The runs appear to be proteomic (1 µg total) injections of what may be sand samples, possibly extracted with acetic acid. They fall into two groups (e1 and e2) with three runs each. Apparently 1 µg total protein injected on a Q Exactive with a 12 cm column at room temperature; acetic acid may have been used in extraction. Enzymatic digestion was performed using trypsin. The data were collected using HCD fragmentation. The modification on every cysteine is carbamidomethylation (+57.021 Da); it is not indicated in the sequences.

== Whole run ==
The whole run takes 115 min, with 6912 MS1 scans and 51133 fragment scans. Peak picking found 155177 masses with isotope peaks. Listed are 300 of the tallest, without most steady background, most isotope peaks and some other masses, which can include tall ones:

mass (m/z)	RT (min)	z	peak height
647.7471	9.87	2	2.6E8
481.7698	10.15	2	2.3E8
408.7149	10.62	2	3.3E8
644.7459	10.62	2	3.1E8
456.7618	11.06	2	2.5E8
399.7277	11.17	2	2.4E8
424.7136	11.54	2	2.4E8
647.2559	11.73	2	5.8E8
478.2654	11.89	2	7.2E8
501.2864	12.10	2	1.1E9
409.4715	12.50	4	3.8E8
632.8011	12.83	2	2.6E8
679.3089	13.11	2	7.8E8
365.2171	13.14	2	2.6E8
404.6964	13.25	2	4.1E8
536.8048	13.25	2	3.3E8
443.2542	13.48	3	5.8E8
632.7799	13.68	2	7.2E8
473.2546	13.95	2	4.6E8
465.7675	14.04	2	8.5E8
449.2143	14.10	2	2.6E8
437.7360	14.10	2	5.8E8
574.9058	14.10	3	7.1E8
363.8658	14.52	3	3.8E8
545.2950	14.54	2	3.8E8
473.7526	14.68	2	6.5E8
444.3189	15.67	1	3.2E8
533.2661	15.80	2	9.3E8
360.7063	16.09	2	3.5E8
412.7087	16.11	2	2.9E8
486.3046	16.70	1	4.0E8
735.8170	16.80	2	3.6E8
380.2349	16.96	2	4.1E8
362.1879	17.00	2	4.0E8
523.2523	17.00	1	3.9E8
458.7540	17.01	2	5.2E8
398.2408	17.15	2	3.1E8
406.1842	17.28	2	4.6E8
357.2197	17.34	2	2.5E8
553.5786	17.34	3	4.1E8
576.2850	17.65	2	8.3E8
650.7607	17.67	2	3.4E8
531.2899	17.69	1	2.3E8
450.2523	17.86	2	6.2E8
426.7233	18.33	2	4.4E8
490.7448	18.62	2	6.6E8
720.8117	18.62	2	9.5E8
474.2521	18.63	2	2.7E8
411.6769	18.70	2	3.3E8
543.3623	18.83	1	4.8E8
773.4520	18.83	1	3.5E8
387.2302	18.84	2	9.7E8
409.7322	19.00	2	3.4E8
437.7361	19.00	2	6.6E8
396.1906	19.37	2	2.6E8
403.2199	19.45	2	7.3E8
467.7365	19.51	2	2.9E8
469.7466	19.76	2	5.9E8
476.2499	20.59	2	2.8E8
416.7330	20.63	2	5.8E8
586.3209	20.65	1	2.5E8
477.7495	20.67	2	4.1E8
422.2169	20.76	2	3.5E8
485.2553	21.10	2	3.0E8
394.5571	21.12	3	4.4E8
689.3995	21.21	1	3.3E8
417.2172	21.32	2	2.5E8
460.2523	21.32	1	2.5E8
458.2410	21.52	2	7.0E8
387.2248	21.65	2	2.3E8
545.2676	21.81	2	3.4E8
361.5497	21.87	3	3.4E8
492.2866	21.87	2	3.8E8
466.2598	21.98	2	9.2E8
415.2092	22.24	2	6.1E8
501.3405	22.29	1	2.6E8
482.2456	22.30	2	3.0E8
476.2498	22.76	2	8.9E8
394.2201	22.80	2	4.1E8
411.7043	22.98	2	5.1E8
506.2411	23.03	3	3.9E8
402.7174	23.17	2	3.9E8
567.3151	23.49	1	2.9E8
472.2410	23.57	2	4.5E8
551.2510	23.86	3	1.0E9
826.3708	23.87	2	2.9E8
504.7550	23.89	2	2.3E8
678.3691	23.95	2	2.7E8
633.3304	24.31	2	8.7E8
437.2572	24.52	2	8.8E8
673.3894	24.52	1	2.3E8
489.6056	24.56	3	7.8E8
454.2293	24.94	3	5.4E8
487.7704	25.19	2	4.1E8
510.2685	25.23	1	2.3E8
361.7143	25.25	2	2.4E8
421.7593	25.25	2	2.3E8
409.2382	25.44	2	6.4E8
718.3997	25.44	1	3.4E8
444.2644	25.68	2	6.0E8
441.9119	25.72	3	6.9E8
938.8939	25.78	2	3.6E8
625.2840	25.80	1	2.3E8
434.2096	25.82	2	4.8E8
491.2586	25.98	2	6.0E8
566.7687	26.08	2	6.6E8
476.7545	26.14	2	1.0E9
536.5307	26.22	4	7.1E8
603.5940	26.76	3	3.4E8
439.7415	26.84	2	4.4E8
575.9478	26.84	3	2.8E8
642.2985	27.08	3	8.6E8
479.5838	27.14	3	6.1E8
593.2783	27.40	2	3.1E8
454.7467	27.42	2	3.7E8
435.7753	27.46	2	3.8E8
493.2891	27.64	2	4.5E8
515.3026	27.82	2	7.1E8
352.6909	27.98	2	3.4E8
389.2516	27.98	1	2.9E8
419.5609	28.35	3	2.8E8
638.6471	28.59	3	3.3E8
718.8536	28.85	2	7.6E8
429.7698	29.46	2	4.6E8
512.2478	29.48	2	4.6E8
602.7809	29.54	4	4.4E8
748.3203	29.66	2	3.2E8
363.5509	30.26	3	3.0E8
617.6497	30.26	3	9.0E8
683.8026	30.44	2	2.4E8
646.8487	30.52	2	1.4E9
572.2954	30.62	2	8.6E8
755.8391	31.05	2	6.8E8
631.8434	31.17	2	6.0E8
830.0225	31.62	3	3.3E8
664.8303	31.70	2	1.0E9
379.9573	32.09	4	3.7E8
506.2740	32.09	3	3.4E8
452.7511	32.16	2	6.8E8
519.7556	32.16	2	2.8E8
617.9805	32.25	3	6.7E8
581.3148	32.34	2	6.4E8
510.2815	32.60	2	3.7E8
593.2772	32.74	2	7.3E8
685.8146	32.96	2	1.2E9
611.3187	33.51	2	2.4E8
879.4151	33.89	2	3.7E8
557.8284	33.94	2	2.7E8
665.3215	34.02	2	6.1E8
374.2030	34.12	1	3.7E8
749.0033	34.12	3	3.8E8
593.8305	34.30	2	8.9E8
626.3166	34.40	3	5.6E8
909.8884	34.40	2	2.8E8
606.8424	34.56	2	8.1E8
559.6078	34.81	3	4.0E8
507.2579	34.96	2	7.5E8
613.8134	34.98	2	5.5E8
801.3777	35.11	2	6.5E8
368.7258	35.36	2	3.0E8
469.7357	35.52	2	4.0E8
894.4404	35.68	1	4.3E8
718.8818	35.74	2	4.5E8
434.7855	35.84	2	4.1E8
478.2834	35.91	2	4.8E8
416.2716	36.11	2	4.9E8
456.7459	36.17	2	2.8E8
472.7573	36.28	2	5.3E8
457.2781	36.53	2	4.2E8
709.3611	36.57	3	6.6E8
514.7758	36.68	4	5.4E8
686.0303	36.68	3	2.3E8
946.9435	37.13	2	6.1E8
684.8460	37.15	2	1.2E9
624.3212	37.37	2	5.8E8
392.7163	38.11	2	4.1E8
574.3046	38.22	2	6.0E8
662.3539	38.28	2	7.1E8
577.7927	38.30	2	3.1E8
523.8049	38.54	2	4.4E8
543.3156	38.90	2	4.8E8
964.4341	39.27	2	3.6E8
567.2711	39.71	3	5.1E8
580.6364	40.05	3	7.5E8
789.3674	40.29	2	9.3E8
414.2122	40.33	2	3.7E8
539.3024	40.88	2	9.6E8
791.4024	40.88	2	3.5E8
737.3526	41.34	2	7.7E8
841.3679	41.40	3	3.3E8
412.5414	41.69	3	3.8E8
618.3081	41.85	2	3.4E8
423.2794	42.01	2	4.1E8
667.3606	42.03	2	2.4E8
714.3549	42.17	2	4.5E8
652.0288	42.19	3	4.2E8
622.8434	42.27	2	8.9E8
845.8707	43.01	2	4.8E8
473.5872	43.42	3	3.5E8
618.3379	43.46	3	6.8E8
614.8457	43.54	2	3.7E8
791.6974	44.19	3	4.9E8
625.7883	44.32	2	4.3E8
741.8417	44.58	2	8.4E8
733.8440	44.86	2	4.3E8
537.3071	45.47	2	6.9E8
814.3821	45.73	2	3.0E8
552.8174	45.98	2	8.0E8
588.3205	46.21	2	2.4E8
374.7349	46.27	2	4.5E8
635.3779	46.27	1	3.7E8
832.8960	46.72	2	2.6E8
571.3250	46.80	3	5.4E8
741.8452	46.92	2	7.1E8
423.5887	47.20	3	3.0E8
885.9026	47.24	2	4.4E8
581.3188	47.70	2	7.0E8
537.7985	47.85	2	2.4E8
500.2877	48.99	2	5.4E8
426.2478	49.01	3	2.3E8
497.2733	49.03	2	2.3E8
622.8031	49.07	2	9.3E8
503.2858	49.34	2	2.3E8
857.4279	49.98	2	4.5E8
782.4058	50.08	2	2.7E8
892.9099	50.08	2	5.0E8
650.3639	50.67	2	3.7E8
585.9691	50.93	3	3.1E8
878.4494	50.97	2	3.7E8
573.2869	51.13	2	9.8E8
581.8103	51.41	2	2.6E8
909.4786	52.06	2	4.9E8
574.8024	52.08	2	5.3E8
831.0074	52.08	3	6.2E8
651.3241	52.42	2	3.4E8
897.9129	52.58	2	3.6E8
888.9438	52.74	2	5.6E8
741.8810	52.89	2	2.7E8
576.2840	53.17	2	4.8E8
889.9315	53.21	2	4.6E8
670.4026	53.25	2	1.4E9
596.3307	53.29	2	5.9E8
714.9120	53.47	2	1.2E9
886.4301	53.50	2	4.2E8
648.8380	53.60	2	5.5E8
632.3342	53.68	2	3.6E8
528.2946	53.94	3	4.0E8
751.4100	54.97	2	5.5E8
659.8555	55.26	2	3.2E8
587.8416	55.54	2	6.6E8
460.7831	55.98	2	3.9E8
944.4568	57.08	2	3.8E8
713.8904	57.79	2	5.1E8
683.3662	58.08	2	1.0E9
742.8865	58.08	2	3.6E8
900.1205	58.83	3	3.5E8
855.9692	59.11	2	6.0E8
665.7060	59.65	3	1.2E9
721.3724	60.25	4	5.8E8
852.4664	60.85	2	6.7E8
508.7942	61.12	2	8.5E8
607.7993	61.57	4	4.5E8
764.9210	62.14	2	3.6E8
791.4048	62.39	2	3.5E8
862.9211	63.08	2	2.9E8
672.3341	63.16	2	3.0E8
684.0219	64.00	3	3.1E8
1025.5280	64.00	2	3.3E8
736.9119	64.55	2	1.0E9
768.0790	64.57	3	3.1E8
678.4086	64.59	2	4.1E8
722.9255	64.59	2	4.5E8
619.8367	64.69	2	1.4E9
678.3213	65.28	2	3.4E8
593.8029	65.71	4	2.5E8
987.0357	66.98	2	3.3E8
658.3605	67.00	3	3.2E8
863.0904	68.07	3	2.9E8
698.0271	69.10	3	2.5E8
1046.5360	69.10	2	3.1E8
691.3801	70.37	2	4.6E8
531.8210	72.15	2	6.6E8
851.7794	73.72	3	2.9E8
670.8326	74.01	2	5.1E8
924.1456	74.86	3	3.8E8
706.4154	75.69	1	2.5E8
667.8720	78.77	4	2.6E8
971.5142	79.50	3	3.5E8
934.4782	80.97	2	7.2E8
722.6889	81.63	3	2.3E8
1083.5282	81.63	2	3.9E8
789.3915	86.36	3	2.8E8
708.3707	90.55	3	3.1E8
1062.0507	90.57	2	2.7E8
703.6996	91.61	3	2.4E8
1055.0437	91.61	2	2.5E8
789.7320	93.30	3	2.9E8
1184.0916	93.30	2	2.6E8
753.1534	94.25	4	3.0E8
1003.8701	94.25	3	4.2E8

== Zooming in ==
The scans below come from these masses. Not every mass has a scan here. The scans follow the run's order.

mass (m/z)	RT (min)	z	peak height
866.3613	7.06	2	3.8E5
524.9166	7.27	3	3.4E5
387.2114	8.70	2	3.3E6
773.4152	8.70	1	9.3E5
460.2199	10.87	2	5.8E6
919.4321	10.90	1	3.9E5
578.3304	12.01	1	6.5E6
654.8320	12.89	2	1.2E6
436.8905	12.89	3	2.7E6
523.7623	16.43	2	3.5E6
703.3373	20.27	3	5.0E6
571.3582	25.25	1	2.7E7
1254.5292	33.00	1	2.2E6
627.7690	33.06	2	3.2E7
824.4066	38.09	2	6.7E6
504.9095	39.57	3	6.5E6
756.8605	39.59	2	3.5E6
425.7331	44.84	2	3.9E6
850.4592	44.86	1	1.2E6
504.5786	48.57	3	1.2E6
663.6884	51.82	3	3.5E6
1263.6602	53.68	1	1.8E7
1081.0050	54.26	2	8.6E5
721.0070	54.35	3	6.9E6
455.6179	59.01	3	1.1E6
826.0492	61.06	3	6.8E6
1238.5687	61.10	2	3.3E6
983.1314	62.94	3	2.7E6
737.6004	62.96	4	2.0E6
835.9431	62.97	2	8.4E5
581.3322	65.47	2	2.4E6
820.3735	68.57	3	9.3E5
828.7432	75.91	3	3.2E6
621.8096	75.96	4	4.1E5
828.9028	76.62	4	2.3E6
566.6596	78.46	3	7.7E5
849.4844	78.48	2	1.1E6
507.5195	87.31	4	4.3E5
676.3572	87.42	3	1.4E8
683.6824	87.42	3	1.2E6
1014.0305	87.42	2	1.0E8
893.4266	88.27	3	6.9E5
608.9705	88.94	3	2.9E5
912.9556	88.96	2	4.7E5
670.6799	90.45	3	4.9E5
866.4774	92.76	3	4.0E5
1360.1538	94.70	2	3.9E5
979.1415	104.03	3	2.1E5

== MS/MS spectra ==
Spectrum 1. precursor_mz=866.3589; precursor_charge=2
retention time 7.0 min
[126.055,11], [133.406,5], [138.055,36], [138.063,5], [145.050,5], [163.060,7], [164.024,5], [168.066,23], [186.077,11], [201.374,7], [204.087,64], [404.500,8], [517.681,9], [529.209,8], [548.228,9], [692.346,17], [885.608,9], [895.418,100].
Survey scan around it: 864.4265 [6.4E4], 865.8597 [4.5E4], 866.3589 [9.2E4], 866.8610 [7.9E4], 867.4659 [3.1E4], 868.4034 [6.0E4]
Fragment annotation: -
Match: not identified

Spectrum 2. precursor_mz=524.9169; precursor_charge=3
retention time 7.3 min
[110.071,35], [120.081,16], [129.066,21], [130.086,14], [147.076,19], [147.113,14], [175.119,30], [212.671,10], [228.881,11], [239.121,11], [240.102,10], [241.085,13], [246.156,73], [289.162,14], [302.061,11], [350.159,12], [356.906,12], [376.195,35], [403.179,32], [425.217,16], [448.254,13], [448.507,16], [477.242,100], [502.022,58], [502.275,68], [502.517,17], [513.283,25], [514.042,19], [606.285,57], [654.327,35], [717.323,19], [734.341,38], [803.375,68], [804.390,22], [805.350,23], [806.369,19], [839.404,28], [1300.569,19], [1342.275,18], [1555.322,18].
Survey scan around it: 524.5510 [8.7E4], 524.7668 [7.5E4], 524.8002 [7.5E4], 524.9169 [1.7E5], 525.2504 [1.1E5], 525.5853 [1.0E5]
Fragment annotation: 175.119 y1; 289.162 y2; 376.195 y3; 477.242 y4; 239.121 y4(2+); 606.285 y5; 734.341 y6; 425.217 b4; 654.327 b6; 839.404 b8; 717.323 y6-NH3; 147.076 a2; 110.071 imm H
Match: SSLHQTGQQETSNR - near certain

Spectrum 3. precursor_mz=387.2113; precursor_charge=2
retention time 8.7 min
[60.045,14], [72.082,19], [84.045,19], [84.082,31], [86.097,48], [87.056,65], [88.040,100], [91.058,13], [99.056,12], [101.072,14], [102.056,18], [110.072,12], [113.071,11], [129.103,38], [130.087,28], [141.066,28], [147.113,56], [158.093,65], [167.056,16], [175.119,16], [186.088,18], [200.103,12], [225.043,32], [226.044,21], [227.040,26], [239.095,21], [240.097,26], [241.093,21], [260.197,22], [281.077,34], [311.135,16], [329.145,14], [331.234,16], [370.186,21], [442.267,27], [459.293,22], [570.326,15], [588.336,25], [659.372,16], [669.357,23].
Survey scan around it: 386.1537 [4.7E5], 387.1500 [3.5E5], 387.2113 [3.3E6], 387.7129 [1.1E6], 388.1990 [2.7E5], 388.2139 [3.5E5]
Fragment annotation: 147.113 y1; 260.197 y2; 331.234 y3; 459.293 y4; 588.336 y5; 659.372 y6; 186.088 b2; 129.103 y1-H2O; 130.087 y1-NH3; 442.267 y4-NH3; 570.326 y5-H2O; 87.056 a1; 158.093 a2; 200.103 QA internal; 311.135 AEQ-H2O internal; 329.145 AEQ internal; 84.045 imm E-H2O; 84.082 imm K-NH3; 86.097 imm L/I; 101.072 imm Q; 102.056 imm E
Match: NAEQALK - near certain

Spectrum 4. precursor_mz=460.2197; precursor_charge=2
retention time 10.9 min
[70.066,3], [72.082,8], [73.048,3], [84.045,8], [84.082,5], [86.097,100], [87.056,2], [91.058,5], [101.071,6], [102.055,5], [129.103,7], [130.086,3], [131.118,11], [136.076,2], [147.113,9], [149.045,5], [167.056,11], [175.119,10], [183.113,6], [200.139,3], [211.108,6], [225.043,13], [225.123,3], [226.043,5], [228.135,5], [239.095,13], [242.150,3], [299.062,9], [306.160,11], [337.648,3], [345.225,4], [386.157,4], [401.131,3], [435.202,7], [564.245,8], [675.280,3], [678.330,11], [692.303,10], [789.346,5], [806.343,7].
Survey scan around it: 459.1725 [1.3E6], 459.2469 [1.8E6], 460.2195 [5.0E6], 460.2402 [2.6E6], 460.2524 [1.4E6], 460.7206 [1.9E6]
Fragment annotation: 175.119 y1; 306.160 y2; 435.202 y3; 564.245 y4; 692.303 y5; 806.343 y6; 228.135 b2; 675.280 y5-NH3; 337.648 y5-H2O(2+); 211.108 b2-NH3; 200.139 a2; 84.045 imm E-H2O; 86.097 imm L/I; 87.056 imm N; 101.071 imm Q; 102.055 imm E
Match: LNQEEMR - near certain

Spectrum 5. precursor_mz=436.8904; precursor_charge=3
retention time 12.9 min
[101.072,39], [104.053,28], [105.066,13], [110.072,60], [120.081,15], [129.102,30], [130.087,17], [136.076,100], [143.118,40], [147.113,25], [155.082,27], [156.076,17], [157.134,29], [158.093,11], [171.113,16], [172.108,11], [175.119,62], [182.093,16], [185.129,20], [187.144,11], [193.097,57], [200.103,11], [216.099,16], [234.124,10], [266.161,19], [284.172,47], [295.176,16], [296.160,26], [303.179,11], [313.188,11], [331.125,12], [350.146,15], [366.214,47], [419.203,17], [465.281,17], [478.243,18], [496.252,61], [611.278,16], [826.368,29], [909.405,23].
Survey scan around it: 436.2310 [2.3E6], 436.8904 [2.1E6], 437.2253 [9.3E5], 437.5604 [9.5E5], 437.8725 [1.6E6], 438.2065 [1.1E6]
Fragment annotation: 147.113 y1; 284.172 y2; 496.252 y4; 611.278 y5; 826.368 y7; 200.103 b2; 313.188 b3; 129.102 y1-H2O; 130.087 y1-NH3; 266.161 y2-H2O; 478.243 y4-H2O; 182.093 b2-H2O; 295.176 b3-H2O; 296.160 b3-NH3; 366.214 b4-H2O; 465.281 b5-H2O; 101.072 a1; 172.108 a2; 143.118 AV-CO internal; 157.134 AL-CO internal; 171.113 AV internal; 185.129 AL internal; 216.099 SQ internal; 331.125 SQD internal; 350.146 PDH internal; 110.072 imm H
Match: QALAVSQDPDHK - near certain

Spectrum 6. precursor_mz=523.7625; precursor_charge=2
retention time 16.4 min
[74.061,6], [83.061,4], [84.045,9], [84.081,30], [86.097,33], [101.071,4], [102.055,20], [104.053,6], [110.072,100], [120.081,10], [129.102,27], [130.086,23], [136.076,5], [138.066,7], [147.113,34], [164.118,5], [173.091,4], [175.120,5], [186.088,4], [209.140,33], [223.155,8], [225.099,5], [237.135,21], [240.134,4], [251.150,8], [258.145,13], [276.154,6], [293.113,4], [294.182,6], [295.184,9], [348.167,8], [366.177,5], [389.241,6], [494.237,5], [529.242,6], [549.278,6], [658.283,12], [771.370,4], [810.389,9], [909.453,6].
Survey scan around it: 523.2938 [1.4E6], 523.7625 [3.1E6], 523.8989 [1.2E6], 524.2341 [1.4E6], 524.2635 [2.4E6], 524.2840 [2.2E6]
Fragment annotation: 147.113 y1; 276.154 y2; 389.241 y3; 810.389 y6; 909.453 y7; 237.135 b2; 366.177 b3; 529.242 b4; 658.283 b5; 771.370 b6; 129.102 y1-H2O; 130.086 y1-NH3; 258.145 y2-H2O; 348.167 b3-H2O; 209.140 a2; 293.113 EY internal; 84.045 imm E-H2O; 84.081 imm K-NH3; 86.097 imm L/I; 102.055 imm E; 110.072 imm H; 136.076 imm Y
Match: HVEYELEK - near certain

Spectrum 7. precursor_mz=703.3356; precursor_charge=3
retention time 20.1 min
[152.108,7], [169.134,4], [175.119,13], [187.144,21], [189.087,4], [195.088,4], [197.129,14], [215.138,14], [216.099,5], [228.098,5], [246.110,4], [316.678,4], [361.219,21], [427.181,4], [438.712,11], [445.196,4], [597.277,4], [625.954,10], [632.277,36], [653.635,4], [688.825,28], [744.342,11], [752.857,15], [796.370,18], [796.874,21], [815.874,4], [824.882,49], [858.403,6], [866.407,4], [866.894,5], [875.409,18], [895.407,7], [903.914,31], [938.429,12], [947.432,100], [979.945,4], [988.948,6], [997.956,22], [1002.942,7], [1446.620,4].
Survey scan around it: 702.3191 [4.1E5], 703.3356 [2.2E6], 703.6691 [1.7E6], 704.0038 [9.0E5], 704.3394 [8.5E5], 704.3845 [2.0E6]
Fragment annotation: 175.119 y1; 361.219 y3; 316.678 y5(2+); 438.712 y7(2+); 632.277 y11(2+); 688.825 y12(2+); 752.857 y13(2+); 796.370 y14(2+); 824.882 y15(2+); 875.409 y16(2+); 903.914 y17(2+); 947.432 y18(2+); 997.956 y19(2+); 215.138 b2; 858.403 y7-H2O; 744.342 y13-NH3(2+); 815.874 y15-H2O(2+); 866.407 y16-H2O(2+); 866.894 y16-NH3(2+); 895.407 y17-NH3(2+); 938.429 y18-H2O(2+); 988.948 y19-H2O(2+); 197.129 b2-H2O; 187.144 a2; 189.087 TS internal; 216.099 SQ internal; 228.098 TSG-H2O internal; 246.110 TSG internal; 796.874 y14(2+)+i
Match: LTSGTGSQLGNTDEDRDSVR - near certain

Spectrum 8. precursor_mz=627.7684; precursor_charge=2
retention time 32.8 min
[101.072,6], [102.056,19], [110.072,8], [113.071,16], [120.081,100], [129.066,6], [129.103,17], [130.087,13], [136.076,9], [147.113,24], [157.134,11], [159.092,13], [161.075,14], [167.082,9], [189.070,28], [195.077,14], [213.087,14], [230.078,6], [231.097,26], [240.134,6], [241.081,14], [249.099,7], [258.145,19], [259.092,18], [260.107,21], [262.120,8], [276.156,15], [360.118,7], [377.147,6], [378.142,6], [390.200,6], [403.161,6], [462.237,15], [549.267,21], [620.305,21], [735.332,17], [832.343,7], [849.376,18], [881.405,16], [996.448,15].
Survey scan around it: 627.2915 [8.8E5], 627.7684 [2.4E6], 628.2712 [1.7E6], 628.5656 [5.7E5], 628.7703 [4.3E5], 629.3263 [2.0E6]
Fragment annotation: 147.113 y1; 276.156 y2; 462.237 y3; 549.267 y4; 620.305 y5; 735.332 y6; 849.376 y7; 996.448 y8; 259.092 b2; 129.103 y1-H2O; 130.087 y1-NH3; 258.145 y2-H2O; 832.343 y7-NH3; 241.081 b2-H2O; 102.056 a1; 231.097 a2; 230.078 ND internal; 262.120 FN internal; 377.147 FND internal; 403.161 SWE internal; 120.081 imm F; 159.092 imm W
Match: EEFNDASWEK - near certain

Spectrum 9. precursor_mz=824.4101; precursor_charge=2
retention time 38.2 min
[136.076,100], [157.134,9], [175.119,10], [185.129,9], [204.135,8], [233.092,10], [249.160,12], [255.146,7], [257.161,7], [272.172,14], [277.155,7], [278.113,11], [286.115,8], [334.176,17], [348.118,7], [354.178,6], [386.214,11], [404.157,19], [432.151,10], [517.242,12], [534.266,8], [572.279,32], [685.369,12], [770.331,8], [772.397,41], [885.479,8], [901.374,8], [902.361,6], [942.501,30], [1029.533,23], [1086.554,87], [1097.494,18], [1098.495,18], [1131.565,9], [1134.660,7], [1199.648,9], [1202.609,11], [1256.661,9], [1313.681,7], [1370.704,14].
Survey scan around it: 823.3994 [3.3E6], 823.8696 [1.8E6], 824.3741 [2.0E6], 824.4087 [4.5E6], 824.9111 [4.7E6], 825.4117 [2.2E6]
Fragment annotation: 175.119 y1; 272.172 y2; 386.214 y3; 572.279 y5; 685.369 y6; 772.397 y7; 885.479 y8; 942.501 y9; 1029.533 y10; 1086.554 y11; 1199.648 y12; 1256.661 y13; 1313.681 y14; 1370.704 y15; 278.113 b2; 255.146 y2-NH3; 432.151 b5-NH3; 286.115 NGGG internal; 136.076 imm Y
Match: YNGGGIGSGISIGENPR - near certain

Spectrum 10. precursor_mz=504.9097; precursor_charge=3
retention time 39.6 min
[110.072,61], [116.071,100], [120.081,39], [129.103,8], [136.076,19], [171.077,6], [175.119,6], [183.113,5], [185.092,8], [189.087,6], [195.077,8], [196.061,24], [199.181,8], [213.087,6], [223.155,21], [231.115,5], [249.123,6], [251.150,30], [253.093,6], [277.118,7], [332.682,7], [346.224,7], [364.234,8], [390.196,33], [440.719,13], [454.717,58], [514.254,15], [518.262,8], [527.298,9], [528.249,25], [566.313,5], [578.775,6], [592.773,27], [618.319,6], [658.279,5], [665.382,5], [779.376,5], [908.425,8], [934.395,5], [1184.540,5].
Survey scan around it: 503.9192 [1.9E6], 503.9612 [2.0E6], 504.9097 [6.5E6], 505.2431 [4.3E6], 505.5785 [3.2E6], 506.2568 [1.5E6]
Fragment annotation: 116.071 y1; 251.150 b2; 364.234 b3; 527.298 b4; 332.682 b5(2+); 390.196 b6(2+); 908.425 b7; 454.717 b7(2+); 528.249 b8(2+); 1184.540 b9; 592.773 b9(2+); 213.087 y2-NH3; 346.224 b3-H2O; 223.155 a2; 249.123 EF-CO internal; 253.093 HD internal; 277.118 EF internal; 110.072 imm H; 120.081 imm F; 136.076 imm Y
Match: HLIYHDEFEVNP - near certain

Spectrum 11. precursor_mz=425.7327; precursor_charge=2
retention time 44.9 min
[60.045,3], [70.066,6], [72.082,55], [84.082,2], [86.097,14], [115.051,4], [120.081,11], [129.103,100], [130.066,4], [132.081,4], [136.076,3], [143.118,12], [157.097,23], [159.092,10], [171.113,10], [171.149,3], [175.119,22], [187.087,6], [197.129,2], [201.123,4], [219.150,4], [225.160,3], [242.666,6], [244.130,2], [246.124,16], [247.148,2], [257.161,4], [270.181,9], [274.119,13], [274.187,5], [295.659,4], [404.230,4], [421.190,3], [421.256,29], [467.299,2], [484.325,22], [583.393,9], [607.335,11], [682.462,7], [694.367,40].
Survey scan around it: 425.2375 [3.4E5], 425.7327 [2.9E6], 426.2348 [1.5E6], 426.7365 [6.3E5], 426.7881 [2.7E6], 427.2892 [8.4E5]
Fragment annotation: 175.119 y1; 274.187 y2; 421.256 y3; 607.335 y4; 694.367 y5; 157.097 b2; 244.130 b3; 257.161 y2-NH3; 404.230 y3-NH3; 295.659 y4-NH3(2+); 129.103 a2; 246.124 SW-CO internal; 274.119 SW internal; 421.190 SWF internal; 60.045 imm S; 72.082 imm V; 120.081 imm F; 159.092 imm W
Match: GVSWFVR - near certain

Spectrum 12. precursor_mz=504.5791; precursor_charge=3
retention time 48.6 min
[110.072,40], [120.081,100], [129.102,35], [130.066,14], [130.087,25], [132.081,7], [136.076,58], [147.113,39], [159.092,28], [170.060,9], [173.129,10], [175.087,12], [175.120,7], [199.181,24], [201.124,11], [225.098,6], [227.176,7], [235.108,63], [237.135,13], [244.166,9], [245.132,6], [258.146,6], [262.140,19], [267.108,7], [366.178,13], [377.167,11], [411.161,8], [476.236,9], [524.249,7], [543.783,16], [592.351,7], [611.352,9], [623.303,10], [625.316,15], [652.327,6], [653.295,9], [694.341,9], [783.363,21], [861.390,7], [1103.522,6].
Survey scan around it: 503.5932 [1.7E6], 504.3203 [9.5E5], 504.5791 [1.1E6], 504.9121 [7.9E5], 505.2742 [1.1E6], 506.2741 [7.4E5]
Fragment annotation: 147.113 y1; 543.783 y8(2+); 625.316 y9(2+); 129.102 y1-H2O; 130.087 y1-NH3; 258.146 y2-H2O; 130.066 y2-NH3(2+); 235.108 a2; 120.081 imm F; 136.076 imm Y; 159.092 imm W
Match: DFYWERPELEK - very likely

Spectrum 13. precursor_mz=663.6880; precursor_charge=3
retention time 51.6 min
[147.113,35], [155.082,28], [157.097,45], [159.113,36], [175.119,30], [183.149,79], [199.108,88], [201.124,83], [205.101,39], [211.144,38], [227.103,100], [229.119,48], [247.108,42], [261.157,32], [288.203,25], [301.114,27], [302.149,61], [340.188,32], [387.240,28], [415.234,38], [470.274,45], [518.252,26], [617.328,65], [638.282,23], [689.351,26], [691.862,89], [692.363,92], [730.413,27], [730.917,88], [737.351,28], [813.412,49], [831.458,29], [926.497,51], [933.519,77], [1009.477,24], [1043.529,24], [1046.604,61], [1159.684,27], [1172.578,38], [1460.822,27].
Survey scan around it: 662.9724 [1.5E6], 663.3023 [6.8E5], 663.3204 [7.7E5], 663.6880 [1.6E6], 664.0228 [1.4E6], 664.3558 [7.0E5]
Fragment annotation: 175.119 y1; 470.274 y4; 933.519 y8; 1046.604 y9; 1159.684 y10; 1460.822 y13; 730.917 y13(2+); 229.119 b2; 415.234 y7-NH3(2+); 201.124 a2; 301.114 DGQ internal; 302.149 PGF internal
Match: VEDGQPGFIISTFKPTPR - very likely
Looks chimeric with: TMEGDCEVAYTIVQEGGK (3+, m/z 662.97): 147.113 y1; 261.157 y3; 617.328 y6; 730.413 y7; 831.458 y8

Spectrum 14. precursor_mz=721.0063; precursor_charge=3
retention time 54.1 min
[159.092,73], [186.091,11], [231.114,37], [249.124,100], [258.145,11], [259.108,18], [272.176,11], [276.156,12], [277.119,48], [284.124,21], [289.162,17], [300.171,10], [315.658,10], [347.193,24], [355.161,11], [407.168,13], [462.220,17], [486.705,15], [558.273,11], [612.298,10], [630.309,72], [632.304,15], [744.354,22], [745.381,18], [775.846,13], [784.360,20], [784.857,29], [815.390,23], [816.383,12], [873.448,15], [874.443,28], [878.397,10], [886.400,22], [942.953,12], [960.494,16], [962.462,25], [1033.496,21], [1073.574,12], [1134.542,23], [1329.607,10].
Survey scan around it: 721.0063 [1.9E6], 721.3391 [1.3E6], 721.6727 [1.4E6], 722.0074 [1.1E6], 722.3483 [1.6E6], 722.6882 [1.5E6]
Fragment annotation: 276.156 y2; 347.193 y3; 462.220 y4; 630.309 y6; 315.658 y6(2+); 744.354 y7; 815.390 y8; 962.462 y9; 1033.496 y10; 1134.542 y11; 886.400 y16(2+); 942.953 y17(2+); 277.119 b2; 258.145 y2-H2O; 612.298 y6-H2O; 784.360 y15-H2O(2+); 784.857 y15-NH3(2+); 259.108 b2-H2O; 558.273 b4-H2O; 249.124 a2; 272.176 LW-CO internal; 284.124 PAD internal; 300.171 LW internal; 355.161 PADA internal; 159.092 imm W
Match: EFLWQEGHTAFANPADAEK - near certain

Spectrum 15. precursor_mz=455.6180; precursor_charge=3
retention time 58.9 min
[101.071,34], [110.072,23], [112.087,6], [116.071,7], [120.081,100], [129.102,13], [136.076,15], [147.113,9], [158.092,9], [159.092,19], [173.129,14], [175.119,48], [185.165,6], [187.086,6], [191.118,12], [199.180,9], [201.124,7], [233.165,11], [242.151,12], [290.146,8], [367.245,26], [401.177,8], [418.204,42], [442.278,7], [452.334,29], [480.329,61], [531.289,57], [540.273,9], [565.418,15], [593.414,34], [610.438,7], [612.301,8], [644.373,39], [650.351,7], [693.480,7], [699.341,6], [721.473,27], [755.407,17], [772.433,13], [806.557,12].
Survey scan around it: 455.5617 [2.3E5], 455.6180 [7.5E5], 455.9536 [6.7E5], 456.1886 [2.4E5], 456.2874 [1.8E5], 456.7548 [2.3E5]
Fragment annotation: 175.119 y1; 290.146 y2; 418.204 y3; 531.289 y4; 644.373 y5; 772.433 y6; 367.245 b3; 480.329 b4; 593.414 b5; 721.473 b6; 158.092 y1-NH3; 401.177 y3-NH3; 755.407 y6-NH3; 452.334 a4; 565.418 a5; 693.480 a6; 242.151 LQ internal; 101.071 imm Q; 112.087 imm R-NH3
Match: RPLILQLIQDR - near certain

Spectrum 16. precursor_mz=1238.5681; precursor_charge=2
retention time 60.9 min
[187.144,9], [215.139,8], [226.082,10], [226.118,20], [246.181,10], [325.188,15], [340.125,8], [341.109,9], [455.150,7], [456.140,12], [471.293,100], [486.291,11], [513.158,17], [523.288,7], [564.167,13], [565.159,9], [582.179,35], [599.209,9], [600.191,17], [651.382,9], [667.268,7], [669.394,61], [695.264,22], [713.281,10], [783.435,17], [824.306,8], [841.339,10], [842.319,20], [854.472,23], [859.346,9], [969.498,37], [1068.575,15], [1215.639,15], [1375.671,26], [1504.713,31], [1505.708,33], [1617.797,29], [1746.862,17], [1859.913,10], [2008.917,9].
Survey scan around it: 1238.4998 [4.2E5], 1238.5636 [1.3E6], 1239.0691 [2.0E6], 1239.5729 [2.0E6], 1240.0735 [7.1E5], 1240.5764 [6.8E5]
Fragment annotation: 246.181 y2; 471.293 y4; 669.394 y6; 783.435 y7; 854.472 y8; 969.498 y9; 1068.575 y10; 1215.639 y11; 1375.671 y12; 1504.713 y13; 1617.797 y14; 1859.913 y16; 859.346 b8; 651.382 y6-H2O; 226.082 b2-NH3; 340.125 b3-H2O; 341.109 b3-NH3; 455.150 b4-H2O; 456.140 b4-NH3; 513.158 b5-NH3; 599.209 b6-H2O; 600.191 b6-NH3; 713.281 b7-NH3; 841.339 b8-H2O; 842.319 b8-NH3; 226.118 PQ internal; 325.188 PQV internal; 523.288 PTPQV internal; 1505.708 y13+i
Match: QNDDGSLELECFVDANPTPQVK - near certain

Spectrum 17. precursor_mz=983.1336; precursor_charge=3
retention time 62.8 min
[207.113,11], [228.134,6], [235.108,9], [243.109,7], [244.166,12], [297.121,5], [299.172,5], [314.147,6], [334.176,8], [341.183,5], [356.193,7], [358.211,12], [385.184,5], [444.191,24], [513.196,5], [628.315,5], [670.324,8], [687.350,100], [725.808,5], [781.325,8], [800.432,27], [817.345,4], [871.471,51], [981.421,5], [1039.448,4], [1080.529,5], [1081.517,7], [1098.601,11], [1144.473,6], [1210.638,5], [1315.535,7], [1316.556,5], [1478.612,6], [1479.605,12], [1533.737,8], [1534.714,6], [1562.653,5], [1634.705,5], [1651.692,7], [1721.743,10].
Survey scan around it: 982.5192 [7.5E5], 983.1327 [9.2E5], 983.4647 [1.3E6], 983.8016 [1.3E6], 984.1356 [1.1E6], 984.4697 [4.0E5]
Fragment annotation: 244.166 y2; 358.211 y3; 687.350 y6; 800.432 y7; 871.471 y8; 1098.601 y10; 235.108 b2; 513.196 b4; 981.421 b8; 1144.473 b9; 1315.535 b11; 1478.612 b12; 1721.743 b15; 341.183 y3-NH3; 670.324 y6-NH3; 1562.653 b13-NH3; 781.325 b13-H2O(2+); 817.345 b14-NH3(2+); 207.113 a2; 228.134 NI internal; 243.109 QN internal; 299.172 NIA internal; 314.147 AQN internal; 356.193 QNI internal; 385.184 AAQN internal; 444.191 PTMN internal
Match: YAYDSIMHYNGYTAAQNIAIPTMNPK - near certain

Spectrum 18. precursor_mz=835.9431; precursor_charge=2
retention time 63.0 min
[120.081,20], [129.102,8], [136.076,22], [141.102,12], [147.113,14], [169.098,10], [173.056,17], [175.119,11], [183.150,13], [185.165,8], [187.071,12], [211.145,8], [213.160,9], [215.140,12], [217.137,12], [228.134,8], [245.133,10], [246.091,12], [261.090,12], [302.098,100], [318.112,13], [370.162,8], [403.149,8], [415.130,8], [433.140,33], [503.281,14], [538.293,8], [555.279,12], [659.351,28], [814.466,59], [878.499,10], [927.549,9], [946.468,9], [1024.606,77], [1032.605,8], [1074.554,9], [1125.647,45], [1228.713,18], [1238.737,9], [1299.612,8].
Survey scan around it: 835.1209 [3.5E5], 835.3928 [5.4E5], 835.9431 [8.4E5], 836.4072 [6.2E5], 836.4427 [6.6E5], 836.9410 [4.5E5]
Fragment annotation: 147.113 y1; 503.281 y4; 814.466 y7; 927.549 y8; 1024.606 y9; 1125.647 y10; 1238.737 y11; 173.056 b2; 302.098 b3; 433.140 b4; 129.102 y1-H2O; 415.130 b4-H2O; 183.150 PL-CO internal; 187.071 GE internal; 211.145 PL internal; 215.140 IT internal; 217.137 MI-CO internal; 228.134 LN internal; 245.133 MI internal; 261.090 EM internal; 318.112 GEM internal; 555.279 PTLNE internal
Match: DGEMITPLPTLNEIK - near certain

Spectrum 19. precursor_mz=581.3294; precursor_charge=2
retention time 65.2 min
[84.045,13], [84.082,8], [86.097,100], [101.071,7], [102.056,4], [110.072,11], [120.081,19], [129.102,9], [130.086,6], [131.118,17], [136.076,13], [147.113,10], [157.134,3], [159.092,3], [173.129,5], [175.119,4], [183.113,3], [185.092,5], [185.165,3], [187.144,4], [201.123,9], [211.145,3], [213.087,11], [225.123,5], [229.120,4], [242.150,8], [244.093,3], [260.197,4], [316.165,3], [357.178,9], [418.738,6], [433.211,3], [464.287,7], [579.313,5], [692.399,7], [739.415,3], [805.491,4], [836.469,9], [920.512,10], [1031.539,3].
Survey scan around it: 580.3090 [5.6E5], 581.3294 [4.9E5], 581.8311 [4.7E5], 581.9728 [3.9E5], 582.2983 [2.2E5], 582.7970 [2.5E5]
Fragment annotation: 147.113 y1; 260.197 y2; 464.287 y4; 579.313 y5; 692.399 y6; 805.491 y7; 920.512 y8; 242.150 b2; 357.178 b3; 129.102 y1-H2O; 130.086 y1-NH3; 1031.539 y9-NH3; 225.123 b2-NH3; 201.123 DI-CO internal; 229.120 DI internal; 244.093 QD internal; 433.211 LDGF internal; 84.045 imm Q-NH3; 84.082 imm K-NH3; 86.097 imm L/I; 101.071 imm Q; 120.081 imm F
Match: LQDILDGFIK - near certain

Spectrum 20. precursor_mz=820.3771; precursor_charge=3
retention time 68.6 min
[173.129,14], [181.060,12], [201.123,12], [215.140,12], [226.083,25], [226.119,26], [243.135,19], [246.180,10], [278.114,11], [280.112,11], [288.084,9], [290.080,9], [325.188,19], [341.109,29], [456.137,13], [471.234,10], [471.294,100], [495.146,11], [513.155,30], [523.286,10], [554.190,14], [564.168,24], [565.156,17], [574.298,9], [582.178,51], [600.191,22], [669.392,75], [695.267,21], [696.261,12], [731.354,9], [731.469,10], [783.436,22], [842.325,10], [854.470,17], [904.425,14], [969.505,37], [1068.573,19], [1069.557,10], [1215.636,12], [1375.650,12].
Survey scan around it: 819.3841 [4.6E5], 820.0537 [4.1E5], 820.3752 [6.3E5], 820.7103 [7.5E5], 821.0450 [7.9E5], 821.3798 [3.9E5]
Against scan 16, the neutral mass is about 17.01 Da lighter. Recurring here: scan 16's y4, y6, y7, y8, y9, y10, y11 and y12. Shifted by that mass: scan 16's b8 to 842.325.
Fragment annotation: 246.180 y2; 471.294 y4; 669.392 y6; 783.436 y7; 854.470 y8; 969.505 y9; 1068.573 y10; 1215.636 y11; 1375.650 y12; 226.083 b2; 341.109 b3; 456.137 b4; 513.155 b5; 600.191 b6; 842.325 b8; 495.146 b5-H2O; 582.178 b6-H2O; 695.267 b7-H2O; 173.129 SL-CO internal; 201.123 SL internal; 215.140 LE-CO internal; 226.119 PQ internal; 243.135 LE internal; 288.084 DDG internal; 290.080 EC internal; 325.188 PQV internal; 523.286 PTPQV internal
Match: [Gln->pyro-Glu]-QNDDGSLELECFVDANPTPQVK - near certain

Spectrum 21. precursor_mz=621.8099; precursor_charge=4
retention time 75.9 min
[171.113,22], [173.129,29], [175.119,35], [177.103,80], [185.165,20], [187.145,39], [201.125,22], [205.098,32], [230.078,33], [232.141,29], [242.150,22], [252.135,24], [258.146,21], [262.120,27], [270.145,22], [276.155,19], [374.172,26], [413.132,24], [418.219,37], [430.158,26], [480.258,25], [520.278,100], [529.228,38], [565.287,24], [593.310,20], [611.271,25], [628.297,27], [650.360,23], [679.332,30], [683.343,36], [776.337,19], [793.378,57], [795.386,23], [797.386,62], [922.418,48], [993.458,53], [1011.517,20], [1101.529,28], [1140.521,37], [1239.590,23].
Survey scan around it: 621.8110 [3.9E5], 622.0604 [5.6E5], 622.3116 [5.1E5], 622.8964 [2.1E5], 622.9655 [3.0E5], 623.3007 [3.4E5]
Fragment annotation: 276.155 y2; 520.278 y4; 683.343 y5; 797.386 y6; 1011.517 y8; 205.098 b2; 262.120 b3; 258.146 y2-H2O; 177.103 a2; 252.135 PAT-H2O internal; 270.145 PAT internal; 374.172 PFE internal
Match: GFGVMLGHVFMEPATINYPFEK - very likely

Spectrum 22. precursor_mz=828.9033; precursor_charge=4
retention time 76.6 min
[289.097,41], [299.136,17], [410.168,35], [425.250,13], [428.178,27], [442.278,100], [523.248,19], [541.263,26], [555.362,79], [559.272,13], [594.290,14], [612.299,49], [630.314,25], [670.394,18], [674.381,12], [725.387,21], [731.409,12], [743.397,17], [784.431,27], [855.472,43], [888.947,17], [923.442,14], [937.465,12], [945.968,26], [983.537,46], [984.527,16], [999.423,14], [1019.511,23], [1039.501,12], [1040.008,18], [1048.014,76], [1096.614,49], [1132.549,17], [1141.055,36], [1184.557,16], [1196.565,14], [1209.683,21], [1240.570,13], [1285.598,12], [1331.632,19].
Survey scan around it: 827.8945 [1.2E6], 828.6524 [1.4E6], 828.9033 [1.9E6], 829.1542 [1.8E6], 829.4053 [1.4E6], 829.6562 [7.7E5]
Fragment annotation: 442.278 y4; 555.362 y5; 670.394 y6; 784.431 y7; 855.472 y8; 983.537 y9; 1096.614 y10; 1209.683 y11; 945.968 y17(2+); 1019.511 y18(2+); 1048.014 y19(2+); 1141.055 y20(2+); 559.272 b6; 630.314 b7; 743.397 b8; 425.250 y4-NH3; 937.465 y17-NH3(2+); 1039.501 y19-NH3(2+); 1132.549 y20-NH3(2+); 1196.565 y21-NH3(2+); 428.178 b5-H2O; 541.263 b6-H2O; 612.299 b7-H2O; 725.387 b8-H2O; 289.097 CQ internal; 1040.008 y19-NH3(2+)+i
Match: ESGATLAICQWGFDDEANHLLQANDLPAVR at M+1 - near certain

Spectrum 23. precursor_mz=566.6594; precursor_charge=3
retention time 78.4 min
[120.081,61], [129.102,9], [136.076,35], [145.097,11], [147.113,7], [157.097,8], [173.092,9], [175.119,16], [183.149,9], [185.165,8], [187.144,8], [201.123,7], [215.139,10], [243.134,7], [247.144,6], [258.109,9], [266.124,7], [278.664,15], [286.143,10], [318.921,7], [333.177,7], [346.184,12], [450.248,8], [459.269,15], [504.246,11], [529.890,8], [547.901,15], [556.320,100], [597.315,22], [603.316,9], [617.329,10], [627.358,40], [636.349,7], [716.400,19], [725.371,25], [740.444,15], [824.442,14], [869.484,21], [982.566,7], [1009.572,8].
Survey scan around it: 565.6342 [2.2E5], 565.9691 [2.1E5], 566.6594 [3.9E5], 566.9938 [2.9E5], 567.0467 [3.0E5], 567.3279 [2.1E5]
Fragment annotation: 175.119 y1; 346.184 y3; 459.269 y4; 556.320 y5; 278.664 y5(2+); 627.358 y6; 740.444 y7; 869.484 y8; 982.566 y9; 157.097 b2; 286.143 b3; 504.246 b5; 603.316 b6; 716.400 b7; 129.102 a2; 215.139 IE-CO internal; 243.134 IE internal; 247.144 FV internal; 258.109 GEA internal; 120.081 imm F
Match: VGEAFVLIELAPLNGR - near certain
Looks chimeric with: TATDNALALVQFFQR (3+, m/z 565.63): 173.092 b2; 450.248 y3; 597.315 y4; 725.371 y5; 824.442 y6

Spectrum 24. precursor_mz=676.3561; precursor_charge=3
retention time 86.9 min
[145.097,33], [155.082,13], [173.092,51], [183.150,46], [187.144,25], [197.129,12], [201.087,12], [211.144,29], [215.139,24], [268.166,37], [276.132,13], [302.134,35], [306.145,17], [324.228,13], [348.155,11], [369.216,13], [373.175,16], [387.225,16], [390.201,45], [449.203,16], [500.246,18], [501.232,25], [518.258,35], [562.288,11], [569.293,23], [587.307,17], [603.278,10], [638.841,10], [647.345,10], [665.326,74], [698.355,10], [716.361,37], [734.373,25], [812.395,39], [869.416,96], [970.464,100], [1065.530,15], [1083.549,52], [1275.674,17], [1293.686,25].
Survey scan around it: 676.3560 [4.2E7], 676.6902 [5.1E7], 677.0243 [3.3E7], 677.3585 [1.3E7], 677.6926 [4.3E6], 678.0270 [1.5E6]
Fragment annotation: 390.201 y3; 518.258 y4; 665.326 y5; 812.395 y6; 869.416 y7; 970.464 y8; 1083.549 y9; 1293.686 y11; 647.345 y11(2+); 173.092 b2; 387.225 b4; 587.307 b6; 734.373 b7; 373.175 y3-NH3; 500.246 y4-H2O; 501.232 y4-NH3; 1065.530 y9-H2O; 1275.674 y11-H2O; 155.082 b2-H2O; 268.166 b3-H2O; 369.216 b4-H2O; 569.293 b6-H2O; 716.361 b7-H2O; 145.097 a2; 183.150 PI-CO internal; 187.144 TI-CO internal; 197.129 TI-H2O internal; 201.087 AE internal; 211.144 PI internal; 215.139 TI internal; 302.134 TAE internal; 306.145 TGF internal; 324.228 PIL internal; 348.155 AEF internal; 449.203 TAEF internal
Match: ATITAEFPILTGFFQNEK - near certain

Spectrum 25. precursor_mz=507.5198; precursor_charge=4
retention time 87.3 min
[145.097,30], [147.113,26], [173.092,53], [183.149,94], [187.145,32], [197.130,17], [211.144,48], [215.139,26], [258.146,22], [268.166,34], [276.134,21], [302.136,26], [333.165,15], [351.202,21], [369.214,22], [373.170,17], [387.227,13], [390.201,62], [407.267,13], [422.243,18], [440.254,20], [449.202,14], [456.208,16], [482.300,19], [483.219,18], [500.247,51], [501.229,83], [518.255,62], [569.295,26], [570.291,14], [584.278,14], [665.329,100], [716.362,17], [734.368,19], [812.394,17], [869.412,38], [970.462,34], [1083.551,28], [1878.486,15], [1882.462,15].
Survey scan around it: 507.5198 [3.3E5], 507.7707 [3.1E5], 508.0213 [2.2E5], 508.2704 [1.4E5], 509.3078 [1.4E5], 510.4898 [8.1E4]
The same neutral mass as scan 24, at another charge and at about the same time. Shared peaks include that scan's b7, y3, y4, y5, y6, y7, y8 and y9.
Fragment annotation: 147.113 y1; 390.201 y3; 518.255 y4; 665.329 y5; 333.165 y5(2+); 812.394 y6; 869.412 y7; 970.462 y8; 1083.551 y9; 173.092 b2; 387.227 b4; 734.368 b7; 258.146 y2-H2O; 373.170 y3-NH3; 500.247 y4-H2O; 501.229 y4-NH3; 268.166 b3-H2O; 369.214 b4-H2O; 440.254 b5-H2O; 569.295 b6-H2O; 716.362 b7-H2O; 145.097 a2; 183.149 PI-CO internal; 187.145 TI-CO internal; 197.130 TI-H2O internal; 211.144 PI internal; 215.139 TI internal; 276.134 FQ internal; 302.136 TAE internal; 449.202 TAEF internal; 482.300 PILTG internal
Match: ATITAEFPILTGFFQNEK - near certain

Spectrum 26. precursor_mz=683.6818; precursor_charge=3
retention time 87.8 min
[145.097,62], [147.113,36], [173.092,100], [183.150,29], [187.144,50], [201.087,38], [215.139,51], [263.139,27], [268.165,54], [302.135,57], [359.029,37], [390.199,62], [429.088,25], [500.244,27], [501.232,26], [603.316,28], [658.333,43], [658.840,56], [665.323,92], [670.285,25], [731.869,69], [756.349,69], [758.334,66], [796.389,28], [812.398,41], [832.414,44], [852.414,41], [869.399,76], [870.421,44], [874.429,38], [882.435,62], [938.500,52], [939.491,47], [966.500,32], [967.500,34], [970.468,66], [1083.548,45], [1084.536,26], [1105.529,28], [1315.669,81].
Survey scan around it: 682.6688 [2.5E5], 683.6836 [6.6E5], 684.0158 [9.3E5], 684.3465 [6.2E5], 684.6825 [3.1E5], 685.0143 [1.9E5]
Fragment annotation: -
Match: no reliable match

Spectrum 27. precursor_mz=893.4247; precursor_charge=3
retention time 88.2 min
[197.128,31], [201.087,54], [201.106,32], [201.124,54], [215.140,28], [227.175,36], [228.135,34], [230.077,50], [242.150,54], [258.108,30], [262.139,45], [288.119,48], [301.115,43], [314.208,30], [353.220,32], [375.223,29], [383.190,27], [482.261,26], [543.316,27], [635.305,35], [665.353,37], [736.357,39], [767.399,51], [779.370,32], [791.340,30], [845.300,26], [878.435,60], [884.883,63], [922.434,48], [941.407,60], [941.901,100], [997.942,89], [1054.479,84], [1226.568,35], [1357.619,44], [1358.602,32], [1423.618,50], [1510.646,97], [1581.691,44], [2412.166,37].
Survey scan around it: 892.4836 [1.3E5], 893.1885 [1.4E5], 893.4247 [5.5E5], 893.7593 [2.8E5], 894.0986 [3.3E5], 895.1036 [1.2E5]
Fragment annotation: 262.139 y2; 375.223 y3; 635.305 y5; 736.357 y6; 922.434 y7; 1423.618 y11; 1510.646 y12; 1581.691 y13; 791.340 y13(2+); 941.407 y16(2+); 997.942 y17(2+); 1054.479 y18(2+); 242.150 b3; 258.108 DAA internal; 288.119 AES internal; 301.115 NDA internal; 314.208 SIL internal; 941.901 y16(2+)+i
Match: GLAESILLNDAASGFCHWTMELDK - near certain

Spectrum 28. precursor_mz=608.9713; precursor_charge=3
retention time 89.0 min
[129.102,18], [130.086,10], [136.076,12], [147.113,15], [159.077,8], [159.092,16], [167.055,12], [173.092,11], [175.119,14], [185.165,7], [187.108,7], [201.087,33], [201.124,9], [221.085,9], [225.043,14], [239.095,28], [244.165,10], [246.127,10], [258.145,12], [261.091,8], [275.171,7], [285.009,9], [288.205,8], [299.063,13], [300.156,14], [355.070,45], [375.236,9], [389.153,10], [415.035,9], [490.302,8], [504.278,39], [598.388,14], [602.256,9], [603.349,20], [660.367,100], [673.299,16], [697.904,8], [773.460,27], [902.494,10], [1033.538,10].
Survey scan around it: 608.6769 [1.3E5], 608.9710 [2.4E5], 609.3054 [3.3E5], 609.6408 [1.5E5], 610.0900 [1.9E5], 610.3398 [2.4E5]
Fragment annotation: 175.119 y1; 288.205 y2; 375.236 y3; 504.278 y4; 603.349 y5; 660.367 y6; 773.460 y7; 902.494 y8; 1033.538 y9; 201.124 b2; 300.156 EIG internal
Match: LSTIDMMMEIGVESLR - near certain

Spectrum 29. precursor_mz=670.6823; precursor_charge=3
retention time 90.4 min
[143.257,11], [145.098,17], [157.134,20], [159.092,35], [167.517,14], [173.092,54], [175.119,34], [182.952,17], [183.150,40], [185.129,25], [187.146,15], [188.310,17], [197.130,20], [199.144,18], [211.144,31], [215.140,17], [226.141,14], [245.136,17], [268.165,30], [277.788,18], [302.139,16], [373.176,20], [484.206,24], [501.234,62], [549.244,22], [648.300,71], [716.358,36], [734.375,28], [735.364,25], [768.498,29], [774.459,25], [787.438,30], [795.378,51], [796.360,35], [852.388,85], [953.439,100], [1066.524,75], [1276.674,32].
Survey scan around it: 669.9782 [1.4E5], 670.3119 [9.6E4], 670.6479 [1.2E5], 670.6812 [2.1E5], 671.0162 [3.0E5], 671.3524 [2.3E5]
Compared with scan 24, the neutral mass is about 17.02 Da lighter. The peaks in common include that scan's b2 and b7. Shifted by that mass: that scan's y3 to 373.176, y4 to 501.234, y5 to 648.300, y6 to 795.378, y7 to 852.388.
Fragment annotation: 373.176 y3; 501.234 y4; 648.300 y5; 795.378 y6; 852.388 y7; 953.439 y8; 1066.524 y9; 1276.674 y11; 173.092 b2; 734.375 b7; 484.206 y4-NH3; 268.165 b3-H2O; 716.358 b7-H2O; 145.098 a2; 183.150 PI-CO internal; 187.146 TI-CO internal; 197.130 TI-H2O internal; 211.144 PI internal; 215.140 TI internal
Match: ATITAEFPILTGFFQN[Ammonia-loss]EK - likely; else ATITAEFPILTGFFQ[Ammonia-loss]NEK - long shot
These differ only in where the modification sits.

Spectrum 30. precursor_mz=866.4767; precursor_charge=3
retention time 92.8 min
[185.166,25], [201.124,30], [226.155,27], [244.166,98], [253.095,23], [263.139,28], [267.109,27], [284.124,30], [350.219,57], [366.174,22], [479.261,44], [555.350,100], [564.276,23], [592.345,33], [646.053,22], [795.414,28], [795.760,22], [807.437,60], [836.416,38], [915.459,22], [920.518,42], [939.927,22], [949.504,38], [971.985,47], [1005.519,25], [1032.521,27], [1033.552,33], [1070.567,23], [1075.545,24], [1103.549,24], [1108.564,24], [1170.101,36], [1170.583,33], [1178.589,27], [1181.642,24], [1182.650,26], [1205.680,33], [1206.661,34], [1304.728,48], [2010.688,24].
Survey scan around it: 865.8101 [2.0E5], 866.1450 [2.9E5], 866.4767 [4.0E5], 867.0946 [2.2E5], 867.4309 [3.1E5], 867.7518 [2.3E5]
Fragment annotation: 244.166 y2; 555.350 y5; 807.437 y7; 920.518 y8; 1304.728 y12; 350.219 b3; 479.261 b4; 592.345 b5; 836.416 b7; 949.504 b8; 226.155 y2-H2O; 185.166 a2; 253.095 HD internal; 267.109 HE internal; 366.174 VHE internal
Match: LVHEIDELTQIVGDIIHDPTLPK at M+2 - near certain

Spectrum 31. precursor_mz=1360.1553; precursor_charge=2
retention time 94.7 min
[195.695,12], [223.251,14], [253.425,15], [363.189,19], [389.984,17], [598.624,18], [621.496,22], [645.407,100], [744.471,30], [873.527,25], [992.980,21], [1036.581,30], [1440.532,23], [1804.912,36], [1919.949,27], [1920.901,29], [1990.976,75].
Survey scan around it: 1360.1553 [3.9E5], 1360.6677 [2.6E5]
Fragment annotation: 645.407 y5; 744.471 y6; 873.527 y7; 1036.581 y8; 1804.912 y14; 1919.949 y15; 1990.976 y16
Match: ACVNNGIADFNSCFLYEVPLLFR - very likely

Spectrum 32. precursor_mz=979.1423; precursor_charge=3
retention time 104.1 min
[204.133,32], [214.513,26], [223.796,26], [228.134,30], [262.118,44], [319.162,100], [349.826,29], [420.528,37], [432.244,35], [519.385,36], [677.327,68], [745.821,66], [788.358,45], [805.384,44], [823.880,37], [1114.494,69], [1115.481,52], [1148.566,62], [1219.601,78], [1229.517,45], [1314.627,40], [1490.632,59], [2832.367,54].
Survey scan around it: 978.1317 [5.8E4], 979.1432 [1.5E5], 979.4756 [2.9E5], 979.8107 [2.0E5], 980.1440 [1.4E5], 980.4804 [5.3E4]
Fragment annotation: 204.133 y2; 319.162 y3; 432.244 y4; 677.327 y6; 805.384 y7; 1148.566 y10; 1219.601 y11; 262.118 b2; 1114.494 b9; 1490.632 b12; 745.821 b12(2+); 788.358 y7-NH3; 228.134 IN internal
Match: FNFDHPDQINFDLLAETLQNMIDGK - very likely

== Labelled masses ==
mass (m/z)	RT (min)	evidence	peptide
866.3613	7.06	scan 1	unknown
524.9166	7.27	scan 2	SSLHQTGQQETSNR
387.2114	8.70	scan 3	NAEQALK
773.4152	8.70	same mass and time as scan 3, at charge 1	NAEQALK
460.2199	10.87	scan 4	LNQEEMR
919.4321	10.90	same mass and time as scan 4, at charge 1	LNQEEMR
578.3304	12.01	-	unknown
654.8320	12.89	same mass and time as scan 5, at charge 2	QALAVSQDPDHK
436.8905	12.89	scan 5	QALAVSQDPDHK
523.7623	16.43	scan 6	HVEYELEK
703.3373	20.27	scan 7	LTSGTGSQLGNTDEDRDSVR
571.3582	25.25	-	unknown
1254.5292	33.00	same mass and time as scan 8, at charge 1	EEFNDASWEK
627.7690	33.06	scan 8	EEFNDASWEK
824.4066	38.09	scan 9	YNGGGIGSGISIGENPR
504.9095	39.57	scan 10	HLIYHDEFEVNP
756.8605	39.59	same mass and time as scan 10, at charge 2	HLIYHDEFEVNP
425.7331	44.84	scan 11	GVSWFVR
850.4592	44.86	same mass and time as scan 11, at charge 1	GVSWFVR
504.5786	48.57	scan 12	DFYWERPELEK
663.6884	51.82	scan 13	VEDGQPGFIISTFKPTPR
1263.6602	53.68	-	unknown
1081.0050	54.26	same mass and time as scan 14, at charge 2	EFLWQEGHTAFANPADAEK
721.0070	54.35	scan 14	EFLWQEGHTAFANPADAEK
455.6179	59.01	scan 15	RPLILQLIQDR
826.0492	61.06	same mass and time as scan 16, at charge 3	QNDDGSLELECFVDANPTPQVK
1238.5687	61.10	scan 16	QNDDGSLELECFVDANPTPQVK
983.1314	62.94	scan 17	YAYDSIMHYNGYTAAQNIAIPTMNPK
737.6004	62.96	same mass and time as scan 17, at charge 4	YAYDSIMHYNGYTAAQNIAIPTMNPK
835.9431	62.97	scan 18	DGEMITPLPTLNEIK
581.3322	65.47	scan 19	LQDILDGFIK
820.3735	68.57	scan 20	[Gln->pyro-Glu]-QNDDGSLELECFVDANPTPQVK
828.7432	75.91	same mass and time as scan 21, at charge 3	GFGVMLGHVFMEPATINYPFEK
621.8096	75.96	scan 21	GFGVMLGHVFMEPATINYPFEK
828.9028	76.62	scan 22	ESGATLAICQWGFDDEANHLLQANDLPAVR at M+1
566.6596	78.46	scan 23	VGEAFVLIELAPLNGR
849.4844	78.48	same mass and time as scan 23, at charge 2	VGEAFVLIELAPLNGR
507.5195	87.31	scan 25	ATITAEFPILTGFFQNEK
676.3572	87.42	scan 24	ATITAEFPILTGFFQNEK
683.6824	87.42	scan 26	unknown
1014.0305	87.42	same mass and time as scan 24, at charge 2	ATITAEFPILTGFFQNEK
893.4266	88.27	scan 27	GLAESILLNDAASGFCHWTMELDK
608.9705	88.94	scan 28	LSTIDMMMEIGVESLR
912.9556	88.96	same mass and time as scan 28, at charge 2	LSTIDMMMEIGVESLR
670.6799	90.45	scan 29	ATITAEFPILTGFFQN[Ammonia-loss]EK (uncertain)
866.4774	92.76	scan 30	LVHEIDELTQIVGDIIHDPTLPK at M+2
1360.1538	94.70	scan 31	ACVNNGIADFNSCFLYEVPLLFR
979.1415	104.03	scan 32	FNFDHPDQINFDLLAETLQNMIDGK